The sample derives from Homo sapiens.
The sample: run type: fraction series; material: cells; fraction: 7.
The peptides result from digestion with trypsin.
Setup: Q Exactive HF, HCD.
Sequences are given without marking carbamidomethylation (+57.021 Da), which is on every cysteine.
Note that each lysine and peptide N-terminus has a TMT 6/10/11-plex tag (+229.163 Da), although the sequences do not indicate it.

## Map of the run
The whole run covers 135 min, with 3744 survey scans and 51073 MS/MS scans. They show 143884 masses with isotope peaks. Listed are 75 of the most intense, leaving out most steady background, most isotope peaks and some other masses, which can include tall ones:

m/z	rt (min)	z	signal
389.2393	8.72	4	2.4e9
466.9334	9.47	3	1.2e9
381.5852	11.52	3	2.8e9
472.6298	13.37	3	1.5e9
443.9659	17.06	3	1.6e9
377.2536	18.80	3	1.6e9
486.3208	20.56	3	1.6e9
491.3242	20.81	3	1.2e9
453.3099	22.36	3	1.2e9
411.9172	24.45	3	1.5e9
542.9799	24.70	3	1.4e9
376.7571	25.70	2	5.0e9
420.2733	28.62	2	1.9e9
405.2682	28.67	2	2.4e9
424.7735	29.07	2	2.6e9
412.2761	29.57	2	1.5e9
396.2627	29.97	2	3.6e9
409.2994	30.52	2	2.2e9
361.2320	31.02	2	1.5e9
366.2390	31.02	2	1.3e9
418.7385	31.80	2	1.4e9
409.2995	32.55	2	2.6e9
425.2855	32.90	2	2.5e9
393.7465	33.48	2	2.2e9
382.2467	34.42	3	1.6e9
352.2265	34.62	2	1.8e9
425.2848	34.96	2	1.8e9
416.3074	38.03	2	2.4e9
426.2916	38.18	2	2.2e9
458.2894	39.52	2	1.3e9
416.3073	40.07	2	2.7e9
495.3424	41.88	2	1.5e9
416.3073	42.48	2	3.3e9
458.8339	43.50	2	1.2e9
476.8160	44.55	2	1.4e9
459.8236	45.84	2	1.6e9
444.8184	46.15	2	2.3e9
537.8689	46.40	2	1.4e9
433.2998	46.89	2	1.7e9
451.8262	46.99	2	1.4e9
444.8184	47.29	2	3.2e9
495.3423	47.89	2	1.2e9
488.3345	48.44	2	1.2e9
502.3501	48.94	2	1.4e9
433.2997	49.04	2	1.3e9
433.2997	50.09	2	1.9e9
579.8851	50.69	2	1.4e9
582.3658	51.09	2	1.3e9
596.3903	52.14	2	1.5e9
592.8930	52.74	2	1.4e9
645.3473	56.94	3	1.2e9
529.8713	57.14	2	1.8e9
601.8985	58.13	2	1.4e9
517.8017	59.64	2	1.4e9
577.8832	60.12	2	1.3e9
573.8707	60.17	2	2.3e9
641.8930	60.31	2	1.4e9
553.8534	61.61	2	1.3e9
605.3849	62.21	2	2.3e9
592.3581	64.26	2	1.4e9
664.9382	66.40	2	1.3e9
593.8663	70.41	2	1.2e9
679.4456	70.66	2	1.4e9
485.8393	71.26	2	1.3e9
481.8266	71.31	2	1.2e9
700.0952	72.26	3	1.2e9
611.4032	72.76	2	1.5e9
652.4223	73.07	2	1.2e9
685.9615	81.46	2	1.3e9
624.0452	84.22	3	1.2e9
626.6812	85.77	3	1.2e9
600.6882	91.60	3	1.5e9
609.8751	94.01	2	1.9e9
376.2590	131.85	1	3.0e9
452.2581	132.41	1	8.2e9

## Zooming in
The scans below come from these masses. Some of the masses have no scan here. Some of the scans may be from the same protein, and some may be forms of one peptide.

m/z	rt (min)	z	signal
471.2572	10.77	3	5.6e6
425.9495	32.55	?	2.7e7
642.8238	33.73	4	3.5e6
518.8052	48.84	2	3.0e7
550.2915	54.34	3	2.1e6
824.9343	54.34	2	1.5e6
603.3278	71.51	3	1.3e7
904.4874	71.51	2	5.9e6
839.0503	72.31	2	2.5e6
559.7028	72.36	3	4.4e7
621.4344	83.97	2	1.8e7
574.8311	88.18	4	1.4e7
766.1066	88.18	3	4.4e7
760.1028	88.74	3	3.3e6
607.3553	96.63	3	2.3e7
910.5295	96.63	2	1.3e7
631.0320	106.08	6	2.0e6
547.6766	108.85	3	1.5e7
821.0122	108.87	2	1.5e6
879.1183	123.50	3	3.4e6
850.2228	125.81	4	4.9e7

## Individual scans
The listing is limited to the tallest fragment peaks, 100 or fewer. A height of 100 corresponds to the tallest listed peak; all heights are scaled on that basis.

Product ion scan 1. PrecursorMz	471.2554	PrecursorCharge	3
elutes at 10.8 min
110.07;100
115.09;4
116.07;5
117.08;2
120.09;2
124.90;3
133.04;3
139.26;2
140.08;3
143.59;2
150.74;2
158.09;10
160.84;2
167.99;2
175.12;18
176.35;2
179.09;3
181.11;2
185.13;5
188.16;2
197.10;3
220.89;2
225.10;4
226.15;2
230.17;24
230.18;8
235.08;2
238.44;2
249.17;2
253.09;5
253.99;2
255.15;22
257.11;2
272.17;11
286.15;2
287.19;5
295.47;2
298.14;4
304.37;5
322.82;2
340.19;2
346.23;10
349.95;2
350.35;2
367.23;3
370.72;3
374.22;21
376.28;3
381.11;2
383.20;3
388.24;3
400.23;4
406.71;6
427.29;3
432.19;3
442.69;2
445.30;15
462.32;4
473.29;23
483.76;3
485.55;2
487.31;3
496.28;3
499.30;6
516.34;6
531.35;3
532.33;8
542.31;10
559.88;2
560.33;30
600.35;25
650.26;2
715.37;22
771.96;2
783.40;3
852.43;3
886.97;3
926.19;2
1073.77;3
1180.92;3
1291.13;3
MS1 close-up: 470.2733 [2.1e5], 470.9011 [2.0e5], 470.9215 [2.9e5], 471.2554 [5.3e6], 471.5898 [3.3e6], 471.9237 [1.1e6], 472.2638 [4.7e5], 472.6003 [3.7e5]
Peptide matches: {"GSVSHDTVQPR": 0.99}
Source protein: RalBP1-associated Eps domain-containing protein 1 (REPS1, Q96D71)
Fragment assignments: 175.12: y1, 272.17: y2, 400.23: y3, 499.30: y4, 600.35: y5, 715.37: y6, 852.43: y7, 287.19: b1, 374.22: b2, 473.29: b3, 560.33: b4, 406.71: b6 2+, 158.09: y1-NH3, 255.15: y2-NH3, 383.20: y3-NH3, 542.31: b4-H2O, 340.19: b5-H2O 2+, 346.23: a2, 445.30: a3, 532.33: a4, 197.10: SH-CO internal, 225.10: SH internal, 253.09: HD internal, 110.07: imm(H), 230.17: whole tag

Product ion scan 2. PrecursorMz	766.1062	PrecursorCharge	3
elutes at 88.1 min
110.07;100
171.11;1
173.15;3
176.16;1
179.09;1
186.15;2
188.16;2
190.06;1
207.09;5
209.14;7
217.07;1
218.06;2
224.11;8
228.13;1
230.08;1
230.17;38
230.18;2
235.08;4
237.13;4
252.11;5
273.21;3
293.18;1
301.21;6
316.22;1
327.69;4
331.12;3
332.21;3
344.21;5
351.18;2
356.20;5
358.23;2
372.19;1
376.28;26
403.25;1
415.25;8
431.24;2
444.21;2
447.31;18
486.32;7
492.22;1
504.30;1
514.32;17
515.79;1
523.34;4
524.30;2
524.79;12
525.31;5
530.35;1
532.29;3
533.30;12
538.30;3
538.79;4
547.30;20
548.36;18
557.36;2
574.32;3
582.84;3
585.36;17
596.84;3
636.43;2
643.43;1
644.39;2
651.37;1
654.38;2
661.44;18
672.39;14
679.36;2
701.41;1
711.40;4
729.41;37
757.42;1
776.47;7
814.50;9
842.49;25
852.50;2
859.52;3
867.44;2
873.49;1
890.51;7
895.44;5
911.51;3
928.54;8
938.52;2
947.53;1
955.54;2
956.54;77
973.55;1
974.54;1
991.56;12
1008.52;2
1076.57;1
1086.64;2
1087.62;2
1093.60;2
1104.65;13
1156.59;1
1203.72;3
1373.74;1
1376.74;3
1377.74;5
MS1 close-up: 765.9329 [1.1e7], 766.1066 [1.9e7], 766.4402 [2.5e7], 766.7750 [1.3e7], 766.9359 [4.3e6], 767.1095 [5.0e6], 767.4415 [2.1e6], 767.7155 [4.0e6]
Peptide matches: {"AGGVASGLNHVLTNDLTAK": 0.99}
Source protein: Scinderin (SCIN, Q9Y6U3)
Fragment assignments: 376.28: y1, 447.31: y2, 548.36: y3, 661.44: y4, 776.47: y5, 890.51: y6, 991.56: y7, 1104.65: y8, 1203.72: y9, 301.21: b1, 358.23: b2, 415.25: b3, 514.32: b4, 585.36: b5, 672.39: b6, 729.41: b7, 842.49: b8, 956.54: b9, 1093.60: b10, 547.30: b10 2+, 596.84: b11 2+, 530.35: y3-H2O, 643.43: y4-H2O, 873.49: y6-NH3, 973.55: y7-H2O, 974.54: y7-NH3, 1086.64: y8-H2O, 1087.62: y8-NH3, 654.38: b6-H2O, 711.40: b7-H2O, 938.52: b9-H2O, 1076.57: b10-NH3, 538.30: b10-H2O 2+, 538.79: b10-NH3 2+, 273.21: a1, 486.32: a4, 557.36: a5, 644.39: a6, 701.41: a7, 814.50: a8, 928.54: a9, 171.11: VA internal, 209.14: HV-CO internal, 224.11: NH-CO internal, 228.13: LN internal, 230.08: ND internal, 237.13: HV internal, 252.11: NH internal, 331.12: TND internal, 351.18: NHV internal, 372.19: SGLN internal, 444.21: LTND internal, 110.07: imm(H), 230.17: whole tag
Looks chimeric with: NSTFSEIFK (2+, m/z 765.93): 431.24: b2, 523.34: y2, 532.29: b3, 636.43: y3, 679.36: b4, 852.50: y5, 895.44: b6, 1008.52: b7

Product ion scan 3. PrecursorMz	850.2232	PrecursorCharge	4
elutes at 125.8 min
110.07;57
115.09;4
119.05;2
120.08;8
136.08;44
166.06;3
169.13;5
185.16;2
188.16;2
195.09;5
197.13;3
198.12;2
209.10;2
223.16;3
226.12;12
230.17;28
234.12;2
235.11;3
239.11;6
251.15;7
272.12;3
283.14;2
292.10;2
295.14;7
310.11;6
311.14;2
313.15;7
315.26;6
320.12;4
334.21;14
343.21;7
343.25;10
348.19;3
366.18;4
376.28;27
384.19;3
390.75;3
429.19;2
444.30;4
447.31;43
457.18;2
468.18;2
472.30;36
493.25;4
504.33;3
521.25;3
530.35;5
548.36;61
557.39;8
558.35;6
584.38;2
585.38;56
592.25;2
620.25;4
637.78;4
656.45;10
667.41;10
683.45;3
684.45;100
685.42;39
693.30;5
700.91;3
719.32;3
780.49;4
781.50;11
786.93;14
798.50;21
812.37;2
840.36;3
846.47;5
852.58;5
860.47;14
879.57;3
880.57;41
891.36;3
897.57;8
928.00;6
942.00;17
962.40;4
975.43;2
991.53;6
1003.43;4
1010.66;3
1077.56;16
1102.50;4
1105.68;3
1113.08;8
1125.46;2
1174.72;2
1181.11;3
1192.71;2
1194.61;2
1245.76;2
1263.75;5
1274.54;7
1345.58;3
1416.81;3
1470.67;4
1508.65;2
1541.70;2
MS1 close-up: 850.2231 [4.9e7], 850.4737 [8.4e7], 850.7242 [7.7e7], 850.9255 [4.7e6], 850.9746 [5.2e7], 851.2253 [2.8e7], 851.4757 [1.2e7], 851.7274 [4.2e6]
Peptide matches: {"LELVPVPQSAHGDFYVGDAYLVLHTAK": 0.99}
Source protein: Scinderin (SCIN, Q9Y6U3)
Fragment assignments: 376.28: y1, 447.31: y2, 548.36: y3, 685.42: y4, 343.21: y4 2+, 798.50: y5, 897.57: y6, 1010.66: y7, 1416.81: y11, 343.25: b1, 472.30: b2, 585.38: b3, 684.45: b4, 781.50: b5, 880.57: b6, 1105.68: b8, 1192.71: b9, 1263.75: b10, 700.91: b11 2+, 786.93: b13 2+, 860.47: b14 2+, 942.00: b15 2+, 991.53: b16 2+, 1077.56: b18 2+, 1113.08: b19 2+, 1194.61: b20 2+, 530.35: y3-H2O, 667.41: y4-H2O, 334.21: y4-H2O 2+, 780.49: y5-H2O, 390.75: y5-H2O 2+, 879.57: y6-H2O, 315.26: a1, 444.30: a2, 557.39: a3, 656.45: a4, 852.58: a6, 169.13: VP-CO internal, 195.09: HG internal, 197.13: VP internal, 198.12: PQ-CO internal, 209.10: AH internal, 223.16: LH-CO internal, 226.12: PQ internal, 235.11: AY internal, 239.11: HT internal, 251.15: LH internal, 272.12: VGD internal, 283.14: FY-CO internal, 295.14: PQS-H2O internal, 310.11: HGD internal, 311.14: FY internal, 313.15: PQS internal, 320.12: GDF internal, 348.19: AYL internal, 384.19: PQSA internal, 457.18: HGDF internal, 521.25: PQSAH internal, 110.07: imm(H), 120.08: imm(F), 136.08: imm(Y), 230.17: whole tag

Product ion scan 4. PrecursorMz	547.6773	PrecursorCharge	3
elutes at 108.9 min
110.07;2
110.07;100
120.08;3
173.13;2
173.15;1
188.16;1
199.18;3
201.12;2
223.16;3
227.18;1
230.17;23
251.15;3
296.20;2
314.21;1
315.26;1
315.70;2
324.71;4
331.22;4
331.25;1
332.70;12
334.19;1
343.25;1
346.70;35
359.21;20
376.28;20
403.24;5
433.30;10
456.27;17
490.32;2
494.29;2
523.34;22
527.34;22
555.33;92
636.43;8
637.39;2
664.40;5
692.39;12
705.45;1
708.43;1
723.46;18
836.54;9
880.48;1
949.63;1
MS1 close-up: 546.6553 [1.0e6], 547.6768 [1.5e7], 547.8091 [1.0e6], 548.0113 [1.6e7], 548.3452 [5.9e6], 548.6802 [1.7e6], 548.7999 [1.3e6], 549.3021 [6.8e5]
Peptide matches: {"EPVHLLSLFK": 0.99}
Source protein: Scinderin (SCIN, Q9Y6U3)
Fragment assignments: 376.28: y1, 523.34: y2, 636.43: y3, 723.46: y4, 836.54: y5, 949.63: y6, 359.21: b1, 456.27: b2, 555.33: b3, 692.39: b4, 346.70: b4 2+, 403.24: b5 2+, 705.45: y4-H2O, 494.29: b7-H2O 2+, 331.22: a1, 527.34: a3, 664.40: a4, 173.13: LS-CO internal, 199.18: LL-CO internal, 201.12: LS internal, 223.16: HL-CO internal, 227.18: LL internal, 251.15: HL internal, 296.20: LLS-H2O internal, 314.21: LLS internal, 334.19: PVH internal, 110.07: imm(H), 120.08: imm(F), 230.17: whole tag

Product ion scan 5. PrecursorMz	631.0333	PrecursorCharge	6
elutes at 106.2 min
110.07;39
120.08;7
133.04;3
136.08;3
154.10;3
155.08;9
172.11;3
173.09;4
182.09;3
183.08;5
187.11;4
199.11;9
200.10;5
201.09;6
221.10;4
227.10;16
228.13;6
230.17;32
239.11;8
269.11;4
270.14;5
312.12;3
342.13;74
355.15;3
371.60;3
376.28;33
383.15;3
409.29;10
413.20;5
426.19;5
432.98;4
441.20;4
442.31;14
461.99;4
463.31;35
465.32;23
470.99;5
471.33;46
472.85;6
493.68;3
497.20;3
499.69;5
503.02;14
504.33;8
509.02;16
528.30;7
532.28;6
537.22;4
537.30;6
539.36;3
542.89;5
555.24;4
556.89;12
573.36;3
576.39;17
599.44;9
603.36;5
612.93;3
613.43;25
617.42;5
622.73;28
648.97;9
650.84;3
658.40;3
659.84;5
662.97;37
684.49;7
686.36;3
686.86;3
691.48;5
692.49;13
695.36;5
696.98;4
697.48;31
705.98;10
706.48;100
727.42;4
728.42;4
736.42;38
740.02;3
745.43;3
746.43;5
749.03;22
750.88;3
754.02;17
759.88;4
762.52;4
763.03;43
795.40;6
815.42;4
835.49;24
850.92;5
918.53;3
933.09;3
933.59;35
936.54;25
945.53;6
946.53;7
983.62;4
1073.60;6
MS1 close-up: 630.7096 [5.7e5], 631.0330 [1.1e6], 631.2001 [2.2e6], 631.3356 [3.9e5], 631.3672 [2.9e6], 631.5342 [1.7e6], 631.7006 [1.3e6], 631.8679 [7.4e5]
Peptide matches: {"KKPALVSIPEDVVQAEAGGMHTVCLSK": 0.99}
Source protein: Regulator of chromosome condensation (RCC1, P18754)
Fragment assignments: 376.28: y1, 463.31: y2, 576.39: y3, 736.42: y4, 835.49: y5, 936.54: y6, 1073.60: y7, 537.30: y7 2+, 659.84: y10 2+, 695.36: y11 2+, 759.88: y12 2+, 795.40: y13 2+, 472.85: b2 2+, 556.89: b4 2+, 371.60: b4 3+, 613.43: b5 2+, 409.29: b5 3+, 662.97: b6 2+, 442.31: b6 3+, 706.48: b7 2+, 471.33: b7 3+, 763.03: b8 2+, 509.02: b8 3+, 933.59: b11 2+, 622.73: b11 3+, 918.53: y6-H2O, 528.30: y7-H2O 2+, 650.84: y10-H2O 2+, 686.36: y11-H2O 2+, 750.88: y12-H2O 2+, 850.92: y14-NH3 2+, 697.48: b7-H2O 2+, 754.02: b8-H2O 2+, 172.11: QA-CO internal, 173.09: AE-CO internal, 183.08: AE-H2O internal, 187.11: VS internal, 199.11: PE-CO internal, 200.10: QA internal, 201.09: AE internal, 221.10: HT-H2O internal, 227.10: PE internal, 228.13: VQ internal, 239.11: HT internal, 269.11: MH internal, 342.13: PED internal, 383.15: GGMH internal, 441.20: PEDV internal, 110.07: imm(H), 133.04: imm(C(cam)), 230.17: whole tag, 686.86: y11-H2O 2+ isotope

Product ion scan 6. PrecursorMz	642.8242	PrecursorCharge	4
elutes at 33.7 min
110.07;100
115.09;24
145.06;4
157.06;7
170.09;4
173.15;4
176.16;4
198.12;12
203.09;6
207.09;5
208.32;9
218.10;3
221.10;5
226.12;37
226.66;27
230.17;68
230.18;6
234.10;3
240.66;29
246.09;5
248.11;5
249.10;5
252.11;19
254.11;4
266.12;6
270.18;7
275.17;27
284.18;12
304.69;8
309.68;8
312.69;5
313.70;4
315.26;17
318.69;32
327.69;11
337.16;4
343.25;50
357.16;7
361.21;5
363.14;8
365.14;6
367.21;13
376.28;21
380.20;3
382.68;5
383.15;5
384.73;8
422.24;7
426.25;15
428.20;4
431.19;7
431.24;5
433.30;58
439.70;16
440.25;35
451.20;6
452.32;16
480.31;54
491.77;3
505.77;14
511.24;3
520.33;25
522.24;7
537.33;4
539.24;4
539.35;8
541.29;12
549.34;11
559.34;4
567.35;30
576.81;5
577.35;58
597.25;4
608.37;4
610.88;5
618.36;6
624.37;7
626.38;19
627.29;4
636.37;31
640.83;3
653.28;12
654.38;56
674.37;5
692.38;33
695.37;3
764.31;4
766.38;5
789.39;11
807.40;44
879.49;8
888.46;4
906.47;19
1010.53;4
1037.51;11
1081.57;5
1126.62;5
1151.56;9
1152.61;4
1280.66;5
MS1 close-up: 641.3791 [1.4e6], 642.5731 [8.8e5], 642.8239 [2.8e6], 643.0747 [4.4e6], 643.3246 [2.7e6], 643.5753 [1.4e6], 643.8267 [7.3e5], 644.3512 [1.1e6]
Peptide matches: {"LHSSPQMAAQHNMVDDGSGK": 0.99}
Source protein: Scinderin (SCIN, Q9Y6U3)
Fragment assignments: 376.28: y1, 433.30: y2, 520.33: y3, 577.35: y4, 692.38: y5, 807.40: y6, 906.47: y7, 1037.51: y8, 1151.56: y9, 343.25: b1, 480.31: b2, 240.66: b2 2+, 567.35: b3, 284.18: b3 2+, 654.38: b4, 327.69: b4 2+, 879.49: b6, 440.25: b6 2+, 1010.53: b7, 505.77: b7 2+, 1081.57: b8, 541.29: b8 2+, 1152.61: b9, 576.81: b9 2+, 1280.66: b10, 640.83: b10 2+, 766.38: b12 2+, 559.34: y4-H2O, 674.37: y5-H2O, 789.39: y6-H2O, 888.46: y7-H2O, 549.34: b3-H2O, 275.17: b3-H2O 2+, 636.37: b4-H2O, 318.69: b4-H2O 2+, 367.21: b5-H2O 2+, 431.24: b6-H2O 2+, 315.26: a1, 452.32: a2, 539.35: a3, 626.38: a4, 145.06: GS internal, 198.12: PQ-CO internal, 203.09: MA internal, 218.10: NM-CO internal, 226.12: PQ internal, 246.09: NM internal, 252.11: HN internal, 266.12: QH internal, 337.16: AQH internal, 357.16: PQM internal, 383.15: HNM internal, 428.20: PQMA internal, 451.20: AQHN internal, 627.29: PQMAAQ internal, 110.07: imm(H), 230.17: whole tag

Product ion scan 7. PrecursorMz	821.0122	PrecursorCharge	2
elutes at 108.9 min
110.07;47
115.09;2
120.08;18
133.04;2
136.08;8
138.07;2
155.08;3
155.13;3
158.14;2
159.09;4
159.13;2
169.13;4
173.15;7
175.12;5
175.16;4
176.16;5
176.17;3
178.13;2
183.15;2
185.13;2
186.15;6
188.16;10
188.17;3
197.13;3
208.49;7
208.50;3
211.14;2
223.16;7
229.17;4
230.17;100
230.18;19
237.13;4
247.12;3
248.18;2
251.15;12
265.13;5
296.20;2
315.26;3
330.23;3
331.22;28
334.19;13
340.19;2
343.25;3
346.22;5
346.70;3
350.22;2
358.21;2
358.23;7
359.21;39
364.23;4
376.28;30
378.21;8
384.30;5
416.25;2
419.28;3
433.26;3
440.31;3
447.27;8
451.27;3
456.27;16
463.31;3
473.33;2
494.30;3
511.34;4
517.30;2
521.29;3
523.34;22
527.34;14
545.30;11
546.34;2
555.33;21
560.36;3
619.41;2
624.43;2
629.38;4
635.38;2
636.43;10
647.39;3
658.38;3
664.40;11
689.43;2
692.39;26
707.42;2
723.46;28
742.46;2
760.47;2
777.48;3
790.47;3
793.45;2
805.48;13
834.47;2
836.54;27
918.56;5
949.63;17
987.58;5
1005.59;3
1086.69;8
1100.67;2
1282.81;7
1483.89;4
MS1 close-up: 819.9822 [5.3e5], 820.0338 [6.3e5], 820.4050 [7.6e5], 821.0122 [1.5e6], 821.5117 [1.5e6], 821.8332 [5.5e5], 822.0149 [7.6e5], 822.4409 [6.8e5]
Same neutral mass as scan 4, in a different charge state and at about the same time. Shared peaks include scan 4's b3, b4, y1, y2, y3, y4, y5 and y6.
Peptide matches: {"EPVHLLSLFK": 0.99}
Source protein: Scinderin (SCIN, Q9Y6U3)
Fragment assignments: 376.28: y1, 523.34: y2, 636.43: y3, 723.46: y4, 836.54: y5, 949.63: y6, 1086.69: y7, 1282.81: y9, 359.21: b1, 456.27: b2, 555.33: b3, 692.39: b4, 805.48: b5, 918.56: b6, 1005.59: b7, 619.41: y3-NH3, 987.58: b7-H2O, 494.30: b7-H2O 2+, 1100.67: b8-H2O, 331.22: a1, 527.34: a3, 664.40: a4, 777.48: a5, 169.13: PV-CO internal, 197.13: PV internal, 223.16: HL-CO internal, 237.13: VH internal, 251.15: HL internal, 334.19: PVH internal, 350.22: VHL internal, 364.23: HLL internal, 447.27: PVHL internal, 451.27: HLLS internal, 560.36: PVHLL internal, 647.39: PVHLLS internal, 110.07: imm(H), 120.08: imm(F), 230.17: whole tag

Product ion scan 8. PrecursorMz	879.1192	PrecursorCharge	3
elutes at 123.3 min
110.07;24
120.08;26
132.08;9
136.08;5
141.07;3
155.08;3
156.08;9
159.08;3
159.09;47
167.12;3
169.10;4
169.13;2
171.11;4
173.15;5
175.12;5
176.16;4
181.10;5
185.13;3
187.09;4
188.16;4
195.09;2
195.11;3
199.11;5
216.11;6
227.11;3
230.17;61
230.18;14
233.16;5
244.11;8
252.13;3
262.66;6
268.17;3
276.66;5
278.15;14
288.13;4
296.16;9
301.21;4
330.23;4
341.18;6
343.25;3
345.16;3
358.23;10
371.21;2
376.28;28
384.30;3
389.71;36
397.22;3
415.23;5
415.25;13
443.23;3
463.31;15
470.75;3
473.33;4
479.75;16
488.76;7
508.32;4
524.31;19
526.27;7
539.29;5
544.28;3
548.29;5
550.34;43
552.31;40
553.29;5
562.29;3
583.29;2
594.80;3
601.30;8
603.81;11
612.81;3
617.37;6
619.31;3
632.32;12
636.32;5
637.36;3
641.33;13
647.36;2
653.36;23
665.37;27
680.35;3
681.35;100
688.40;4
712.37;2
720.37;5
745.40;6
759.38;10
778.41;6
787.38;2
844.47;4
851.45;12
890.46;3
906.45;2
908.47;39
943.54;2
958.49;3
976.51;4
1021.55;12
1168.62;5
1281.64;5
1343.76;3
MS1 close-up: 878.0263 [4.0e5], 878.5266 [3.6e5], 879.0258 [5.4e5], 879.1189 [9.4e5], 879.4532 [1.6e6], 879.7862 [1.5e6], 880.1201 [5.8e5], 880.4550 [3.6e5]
Peptide matches: {"QGHEPPTFTGWFLGWDSSK": 0.99}
Source protein: Scinderin (SCIN, Q9Y6U3)
Fragment assignments: 376.28: y1, 463.31: y2, 550.34: y3, 665.37: y4, 851.45: y5, 908.47: y6, 1021.55: y7, 1168.62: y8, 358.23: b1, 415.25: b2, 552.31: b3, 276.66: b3 2+, 681.35: b4, 341.18: b4 2+, 778.41: b5, 389.71: b5 2+, 976.51: b7, 488.76: b7 2+, 562.29: b8 2+, 612.81: b9 2+, 1281.64: b10, 641.33: b10 2+, 647.36: y4-H2O, 890.46: y6-H2O, 958.49: b7-H2O, 479.75: b7-H2O 2+, 553.29: b8-H2O 2+, 603.81: b9-H2O 2+, 632.32: b10-H2O 2+, 330.23: a1, 524.31: a3, 653.36: a4, 141.07: TG-H2O internal, 159.08: TG internal, 167.12: PP-CO internal, 171.11: LG internal, 181.10: PT-H2O internal, 195.09: GH internal, 195.11: PP internal, 199.11: PT internal, 216.11: GW-CO internal, 244.11: GW internal, 278.15: PPT-H2O internal, 296.16: PPT internal, 345.16: TGW internal, 443.23: PPTF internal, 544.28: PPTFT internal, 601.30: PPTFTG internal, 110.07: imm(H), 120.08: imm(F), 159.09: imm(W), 230.17: whole tag

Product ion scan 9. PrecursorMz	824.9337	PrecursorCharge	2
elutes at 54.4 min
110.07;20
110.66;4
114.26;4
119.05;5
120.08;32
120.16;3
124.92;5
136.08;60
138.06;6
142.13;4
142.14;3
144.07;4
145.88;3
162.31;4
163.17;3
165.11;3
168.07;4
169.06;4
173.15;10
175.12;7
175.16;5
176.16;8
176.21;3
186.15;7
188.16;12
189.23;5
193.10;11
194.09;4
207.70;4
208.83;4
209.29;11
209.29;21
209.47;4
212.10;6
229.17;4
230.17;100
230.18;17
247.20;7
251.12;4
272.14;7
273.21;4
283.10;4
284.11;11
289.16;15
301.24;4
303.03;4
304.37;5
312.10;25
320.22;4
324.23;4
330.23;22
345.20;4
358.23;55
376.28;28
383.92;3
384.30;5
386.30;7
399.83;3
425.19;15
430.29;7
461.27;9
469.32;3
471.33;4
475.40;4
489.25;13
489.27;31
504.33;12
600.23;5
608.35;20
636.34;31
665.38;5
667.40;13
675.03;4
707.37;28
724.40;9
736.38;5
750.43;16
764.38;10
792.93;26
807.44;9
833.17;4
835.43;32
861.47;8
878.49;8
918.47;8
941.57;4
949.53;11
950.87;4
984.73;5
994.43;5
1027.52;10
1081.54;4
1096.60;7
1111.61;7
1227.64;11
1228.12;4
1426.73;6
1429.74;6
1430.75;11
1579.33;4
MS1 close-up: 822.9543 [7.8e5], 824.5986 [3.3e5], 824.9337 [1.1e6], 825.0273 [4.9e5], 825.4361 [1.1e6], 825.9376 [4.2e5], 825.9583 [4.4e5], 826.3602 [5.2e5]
Peptide matches: {"QMFAQM[Oxidation]YQK": 0.99}
Source protein: Annexin A7 (ANXA7, P20073)
Fragment assignments: 376.28: y1, 504.33: y2, 667.40: y3, 358.23: b1, 489.27: b2, 636.34: b3, 707.37: b4, 835.43: b5, 750.43: y4-CH4SO, 878.49: y5-CH4SO, 949.53: y6-CH4SO, 1096.60: y7-CH4SO, 1227.64: y8-CH4SO, 918.47: b6-CH4SO, 1081.54: b7-CH4SO, 330.23: a1, 461.27: a2, 608.35: a3, 807.44: a5, 792.93: prec-CH4SO 2+, 120.08: imm(F), 136.08: imm(Y), 230.17: whole tag

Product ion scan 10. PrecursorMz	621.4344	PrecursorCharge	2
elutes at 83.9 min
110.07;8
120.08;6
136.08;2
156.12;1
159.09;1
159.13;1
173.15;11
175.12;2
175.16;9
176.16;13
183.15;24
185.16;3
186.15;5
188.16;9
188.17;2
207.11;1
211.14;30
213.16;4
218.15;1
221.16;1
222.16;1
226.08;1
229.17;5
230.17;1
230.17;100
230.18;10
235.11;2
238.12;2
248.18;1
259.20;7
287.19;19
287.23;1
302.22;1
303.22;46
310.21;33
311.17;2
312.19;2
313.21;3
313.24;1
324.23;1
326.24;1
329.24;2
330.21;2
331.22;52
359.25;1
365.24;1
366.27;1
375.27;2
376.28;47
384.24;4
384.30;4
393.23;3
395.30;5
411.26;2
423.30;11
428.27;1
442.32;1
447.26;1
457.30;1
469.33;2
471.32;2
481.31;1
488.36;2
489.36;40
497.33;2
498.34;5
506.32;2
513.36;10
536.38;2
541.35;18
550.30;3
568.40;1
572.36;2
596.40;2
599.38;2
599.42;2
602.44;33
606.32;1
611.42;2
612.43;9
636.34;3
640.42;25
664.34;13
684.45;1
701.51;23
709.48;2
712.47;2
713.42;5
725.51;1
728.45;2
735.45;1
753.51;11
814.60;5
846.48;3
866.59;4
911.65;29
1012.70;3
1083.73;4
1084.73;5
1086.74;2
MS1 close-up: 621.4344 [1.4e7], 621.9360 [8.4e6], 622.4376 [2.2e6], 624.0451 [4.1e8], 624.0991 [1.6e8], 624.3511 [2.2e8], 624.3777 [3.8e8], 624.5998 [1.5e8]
Peptide matches: {"TPIVIIK": 0.99}
Source protein: Scinderin (SCIN, Q9Y6U3)
Fragment assignments: 376.28: y1, 489.36: y2, 602.44: y3, 701.51: y4, 814.60: y5, 911.65: y6, 331.22: b1, 428.27: b2, 541.35: b3, 640.42: b4, 753.51: b5, 866.59: b6, 359.25: y1-NH3, 303.22: a1, 513.36: a3, 725.51: a5, 612.43: prec-H2O 2+, 183.15: PI-CO internal, 185.16: IV-CO internal, 211.14: PI internal, 213.16: IV internal, 310.21: PIV internal, 326.24: IVI internal, 423.30: PIVI internal, 536.38: PIVII internal, 230.17: whole tag

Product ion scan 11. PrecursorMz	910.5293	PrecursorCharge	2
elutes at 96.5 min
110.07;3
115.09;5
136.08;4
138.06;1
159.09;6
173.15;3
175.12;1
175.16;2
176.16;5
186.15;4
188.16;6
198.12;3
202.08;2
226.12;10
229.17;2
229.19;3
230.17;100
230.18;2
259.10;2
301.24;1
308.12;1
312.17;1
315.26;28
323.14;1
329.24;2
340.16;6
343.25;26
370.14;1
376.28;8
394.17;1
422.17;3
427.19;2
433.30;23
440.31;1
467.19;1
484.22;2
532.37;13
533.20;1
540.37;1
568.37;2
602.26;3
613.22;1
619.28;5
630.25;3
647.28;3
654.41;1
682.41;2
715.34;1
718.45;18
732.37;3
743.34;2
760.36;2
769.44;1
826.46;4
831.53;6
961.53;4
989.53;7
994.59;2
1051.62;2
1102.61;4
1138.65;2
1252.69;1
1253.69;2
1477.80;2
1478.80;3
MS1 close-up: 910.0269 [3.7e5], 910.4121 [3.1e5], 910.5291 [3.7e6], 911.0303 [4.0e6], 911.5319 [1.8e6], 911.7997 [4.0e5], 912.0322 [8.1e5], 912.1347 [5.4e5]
Peptide matches: {"LPQNSGYIWVGK": 0.99}
Source protein: Scinderin (SCIN, Q9Y6U3)
Fragment assignments: 376.28: y1, 433.30: y2, 532.37: y3, 718.45: y4, 831.53: y5, 994.59: y6, 1051.62: y7, 1138.65: y8, 1252.69: y9, 1477.80: y11, 343.25: b1, 440.31: b2, 568.37: b3, 682.41: b4, 769.44: b5, 826.46: b6, 989.53: b7, 1102.61: b8, 315.26: a1, 540.37: a3, 654.41: a4, 961.53: a7, 198.12: PQ-CO internal, 202.08: NS internal, 226.12: PQ internal, 259.10: NSG internal, 308.12: SGY internal, 340.16: PQN internal, 422.17: NSGY internal, 427.19: PQNS internal, 484.22: PQNSG internal, 647.28: PQNSGY internal, 136.08: imm(Y), 159.09: imm(W), 230.17: whole tag, 1253.69: y9 isotope, 1478.80: y11 isotope

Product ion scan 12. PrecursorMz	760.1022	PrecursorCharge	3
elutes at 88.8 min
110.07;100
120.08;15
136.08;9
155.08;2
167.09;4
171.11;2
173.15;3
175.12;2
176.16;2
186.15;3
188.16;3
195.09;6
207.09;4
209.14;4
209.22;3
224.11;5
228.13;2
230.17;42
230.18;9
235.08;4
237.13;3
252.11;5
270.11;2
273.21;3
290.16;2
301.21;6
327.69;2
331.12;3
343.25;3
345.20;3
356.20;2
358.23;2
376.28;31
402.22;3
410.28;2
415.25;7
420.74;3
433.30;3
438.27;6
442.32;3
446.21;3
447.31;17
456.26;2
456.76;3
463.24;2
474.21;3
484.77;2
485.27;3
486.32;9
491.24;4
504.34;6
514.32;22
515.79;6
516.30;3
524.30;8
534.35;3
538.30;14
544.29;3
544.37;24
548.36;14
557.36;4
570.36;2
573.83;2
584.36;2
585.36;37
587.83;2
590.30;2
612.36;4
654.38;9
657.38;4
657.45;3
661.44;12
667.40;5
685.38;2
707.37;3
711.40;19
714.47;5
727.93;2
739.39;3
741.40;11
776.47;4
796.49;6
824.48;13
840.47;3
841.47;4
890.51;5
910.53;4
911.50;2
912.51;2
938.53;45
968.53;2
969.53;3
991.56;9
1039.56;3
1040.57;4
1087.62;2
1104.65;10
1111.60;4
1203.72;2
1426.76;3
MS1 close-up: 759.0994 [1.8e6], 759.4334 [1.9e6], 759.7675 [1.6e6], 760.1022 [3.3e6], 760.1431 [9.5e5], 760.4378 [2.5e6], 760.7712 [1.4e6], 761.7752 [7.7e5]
Compared with scan 2, the neutral mass is about 18.01 Da lighter. Shared peaks include scan 2's y2, y3, y4, y5, y6, y7, y8 and y9. Shifted by that mass, divided by the ion's charge: that scan's b6 to 654.38, b7 to 711.40, b8 to 824.48, b9 to 938.53, b10 2+ to 538.30.
Peptide matches: {"AGGVAS[Dehydrated]GLNHVLTNDLTAK": 0.90}
Source protein: Scinderin (SCIN, Q9Y6U3)
Fragment assignments: 376.28: y1, 447.31: y2, 548.36: y3, 661.44: y4, 776.47: y5, 890.51: y6, 991.56: y7, 1104.65: y8, 1203.72: y9, 301.21: b1, 358.23: b2, 415.25: b3, 514.32: b4, 585.36: b5, 654.38: b6, 711.40: b7, 824.48: b8, 938.53: b9, 538.30: b10 2+, 587.83: b11 2+, 1087.62: y8-NH3, 273.21: a1, 486.32: a4, 557.36: a5, 796.49: a8, 910.53: a9, 171.11: VA internal, 209.14: HV-CO internal, 224.11: NH-CO internal, 228.13: LN internal, 237.13: HV internal, 252.11: NH internal, 331.12: TND internal, 110.07: imm(H), 230.17: whole tag

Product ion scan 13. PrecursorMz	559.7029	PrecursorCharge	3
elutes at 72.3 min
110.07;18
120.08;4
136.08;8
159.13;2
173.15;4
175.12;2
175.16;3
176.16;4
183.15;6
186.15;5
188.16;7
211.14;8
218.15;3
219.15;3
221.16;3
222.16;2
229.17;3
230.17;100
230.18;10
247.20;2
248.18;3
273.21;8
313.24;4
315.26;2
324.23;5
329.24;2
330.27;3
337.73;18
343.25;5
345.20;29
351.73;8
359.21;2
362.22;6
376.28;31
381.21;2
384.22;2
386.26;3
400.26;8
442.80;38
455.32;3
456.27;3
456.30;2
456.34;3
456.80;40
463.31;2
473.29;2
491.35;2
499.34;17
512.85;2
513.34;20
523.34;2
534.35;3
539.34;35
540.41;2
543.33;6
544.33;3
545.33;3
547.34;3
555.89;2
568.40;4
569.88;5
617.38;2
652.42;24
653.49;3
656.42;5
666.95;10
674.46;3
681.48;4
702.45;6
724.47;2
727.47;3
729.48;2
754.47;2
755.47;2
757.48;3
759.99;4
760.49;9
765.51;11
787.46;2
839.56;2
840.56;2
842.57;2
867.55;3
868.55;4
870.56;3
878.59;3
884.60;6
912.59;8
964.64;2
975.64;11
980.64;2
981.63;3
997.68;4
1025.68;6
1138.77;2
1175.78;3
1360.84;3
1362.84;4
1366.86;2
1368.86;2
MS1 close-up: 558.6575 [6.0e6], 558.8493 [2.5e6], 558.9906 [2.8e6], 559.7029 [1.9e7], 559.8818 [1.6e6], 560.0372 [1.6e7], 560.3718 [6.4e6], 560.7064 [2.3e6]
Peptide matches: {"DKPLIIYK": 0.99}
Source protein: Scinderin (SCIN, Q9Y6U3)
Fragment assignments: 376.28: y1, 539.34: y2, 652.42: y3, 765.51: y4, 878.59: y5, 975.64: y6, 666.95: y7 2+, 345.20: b1, 702.45: b2, 351.73: b2 2+, 400.26: b3 2+, 912.59: b4, 456.80: b4 2+, 1025.68: b5, 513.34: b5 2+, 1138.77: b6, 569.88: b6 2+, 674.46: a2, 884.60: a4, 997.68: a5, 324.23: PLI internal, 568.40: KPL internal, 681.48: KPLI internal, 136.08: imm(Y), 230.17: whole tag

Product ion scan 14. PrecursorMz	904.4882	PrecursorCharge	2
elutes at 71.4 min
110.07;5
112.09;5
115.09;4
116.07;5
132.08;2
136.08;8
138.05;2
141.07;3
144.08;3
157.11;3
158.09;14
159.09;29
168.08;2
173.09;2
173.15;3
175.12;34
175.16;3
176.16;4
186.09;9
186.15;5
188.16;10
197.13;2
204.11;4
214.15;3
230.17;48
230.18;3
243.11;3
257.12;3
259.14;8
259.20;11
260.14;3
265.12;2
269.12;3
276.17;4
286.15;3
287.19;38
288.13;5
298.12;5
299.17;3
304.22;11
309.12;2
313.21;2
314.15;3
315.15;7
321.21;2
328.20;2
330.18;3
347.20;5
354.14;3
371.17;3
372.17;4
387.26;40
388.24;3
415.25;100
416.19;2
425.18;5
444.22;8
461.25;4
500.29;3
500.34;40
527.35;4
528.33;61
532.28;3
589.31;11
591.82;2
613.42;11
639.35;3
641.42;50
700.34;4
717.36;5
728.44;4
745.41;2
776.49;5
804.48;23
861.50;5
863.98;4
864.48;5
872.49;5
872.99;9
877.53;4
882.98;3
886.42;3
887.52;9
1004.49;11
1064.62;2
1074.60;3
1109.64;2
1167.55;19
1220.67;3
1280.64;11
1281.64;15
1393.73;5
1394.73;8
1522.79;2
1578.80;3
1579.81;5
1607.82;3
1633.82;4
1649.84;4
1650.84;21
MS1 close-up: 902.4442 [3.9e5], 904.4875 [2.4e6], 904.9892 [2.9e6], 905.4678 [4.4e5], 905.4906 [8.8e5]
Peptide matches: {"GQIIYTWQGANATR": 0.99}
Source protein: Scinderin (SCIN, Q9Y6U3)
Fragment assignments: 175.12: y1, 276.17: y2, 347.20: y3, 461.25: y4, 532.28: y5, 589.31: y6, 717.36: y7, 1004.49: y9, 1167.55: y10, 1280.64: y11, 1393.73: y12, 287.19: b1, 415.25: b2, 528.33: b3, 641.42: b4, 804.48: b5, 157.11: y1-H2O, 158.09: y1-NH3, 259.14: y2-NH3, 330.18: y3-NH3, 444.22: y4-NH3, 700.34: y7-NH3, 886.42: y8-NH3, 887.52: b6-H2O, 259.20: a1, 387.26: a2, 500.34: a3, 613.42: a4, 776.49: a5, 173.09: AT internal, 186.09: QG internal, 243.11: GAN internal, 257.12: QGA internal, 260.14: TW-CO internal, 265.12: YT internal, 288.13: TW internal, 314.15: GANA internal, 315.15: WQ internal, 371.17: QGAN internal, 372.17: WQG internal, 416.19: TWQ internal, 112.09: imm(R-NH3), 136.08: imm(Y), 159.09: imm(W), 230.17: whole tag, 1281.64: y11 isotope, 1394.73: y12 isotope

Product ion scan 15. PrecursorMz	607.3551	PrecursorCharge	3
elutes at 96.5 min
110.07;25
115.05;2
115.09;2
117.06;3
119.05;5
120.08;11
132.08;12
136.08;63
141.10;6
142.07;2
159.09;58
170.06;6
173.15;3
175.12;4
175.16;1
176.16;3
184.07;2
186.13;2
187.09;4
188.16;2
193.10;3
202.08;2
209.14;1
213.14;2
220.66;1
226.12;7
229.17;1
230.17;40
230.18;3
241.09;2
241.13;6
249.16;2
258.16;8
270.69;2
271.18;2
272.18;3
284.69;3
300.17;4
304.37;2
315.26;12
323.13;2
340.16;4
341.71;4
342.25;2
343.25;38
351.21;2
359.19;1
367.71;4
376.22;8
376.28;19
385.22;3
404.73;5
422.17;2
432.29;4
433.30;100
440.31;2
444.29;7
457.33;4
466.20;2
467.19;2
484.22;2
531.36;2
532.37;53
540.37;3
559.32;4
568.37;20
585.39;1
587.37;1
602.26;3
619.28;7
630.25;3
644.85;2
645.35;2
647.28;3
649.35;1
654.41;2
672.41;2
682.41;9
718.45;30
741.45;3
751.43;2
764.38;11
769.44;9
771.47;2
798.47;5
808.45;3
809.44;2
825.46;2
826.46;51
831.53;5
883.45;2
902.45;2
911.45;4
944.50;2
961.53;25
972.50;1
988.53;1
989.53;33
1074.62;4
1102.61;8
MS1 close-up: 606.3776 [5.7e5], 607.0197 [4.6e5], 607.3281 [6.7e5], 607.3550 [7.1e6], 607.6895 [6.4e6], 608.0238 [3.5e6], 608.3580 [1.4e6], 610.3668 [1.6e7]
The same neutral mass as scan 11, in a different charge state and at about the same time. Shared peaks include that scan's b6, b7, b8, y1, y2, y3, y4 and y5.
Peptide matches: {"LPQNSGYIWVGK": 0.99}
Source protein: Scinderin (SCIN, Q9Y6U3)
Fragment assignments: 376.28: y1, 433.30: y2, 532.37: y3, 718.45: y4, 831.53: y5, 343.25: b1, 440.31: b2, 568.37: b3, 682.41: b4, 769.44: b5, 826.46: b6, 989.53: b7, 1102.61: b8, 351.21: y4-NH3 2+, 751.43: b5-H2O, 808.45: b6-H2O, 809.44: b6-NH3, 972.50: b7-NH3, 315.26: a1, 540.37: a3, 654.41: a4, 741.45: a5, 798.47: a6, 961.53: a7, 1074.62: a8, 184.07: NS-H2O internal, 202.08: NS internal, 226.12: PQ internal, 272.18: IW-CO internal, 300.17: IW internal, 340.16: PQN internal, 422.17: NSGY internal, 484.22: PQNSG internal, 647.28: PQNSGY internal, 136.08: imm(Y), 159.09: imm(W), 230.17: whole tag

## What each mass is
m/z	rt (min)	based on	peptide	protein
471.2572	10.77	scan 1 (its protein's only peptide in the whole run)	GSVSHDTVQPR	REPS1 (rests on one peptide)
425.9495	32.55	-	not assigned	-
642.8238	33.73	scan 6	LHSSPQMAAQHNMVDDGSGK	SCIN
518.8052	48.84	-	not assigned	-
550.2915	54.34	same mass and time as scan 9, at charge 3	QMFAQM[Oxidation]YQK	ANXA7
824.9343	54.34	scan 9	QMFAQM[Oxidation]YQK	ANXA7
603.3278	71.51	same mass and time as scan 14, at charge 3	GQIIYTWQGANATR	SCIN
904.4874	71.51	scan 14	GQIIYTWQGANATR	SCIN
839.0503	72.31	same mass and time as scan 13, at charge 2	DKPLIIYK	SCIN
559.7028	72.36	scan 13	DKPLIIYK	SCIN
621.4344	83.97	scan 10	TPIVIIK	SCIN
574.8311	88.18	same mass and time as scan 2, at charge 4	AGGVASGLNHVLTNDLTAK	SCIN
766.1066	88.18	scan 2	AGGVASGLNHVLTNDLTAK	SCIN
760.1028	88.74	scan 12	AGGVAS[Dehydrated]GLNHVLTNDLTAK	SCIN
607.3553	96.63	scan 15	LPQNSGYIWVGK	SCIN
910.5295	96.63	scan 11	LPQNSGYIWVGK	SCIN
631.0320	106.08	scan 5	KKPALVSIPEDVVQAEAGGMHTVCLSK	RCC1
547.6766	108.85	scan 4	EPVHLLSLFK	SCIN
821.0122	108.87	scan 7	EPVHLLSLFK	SCIN
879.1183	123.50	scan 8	QGHEPPTFTGWFLGWDSSK	SCIN
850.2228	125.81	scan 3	LELVPVPQSAHGDFYVGDAYLVLHTAK	SCIN

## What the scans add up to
- Scans 2, 3, 4, 6, 7, 8, 10, 11, 12, 13, 14 and 15: 9 peptides of Scinderin (SCIN, Q9Y6U3). These scans cover residues 27-53, 119-137, 378-397, 434-447, 478-495, 545-556 and 689-714 of its 715 residues.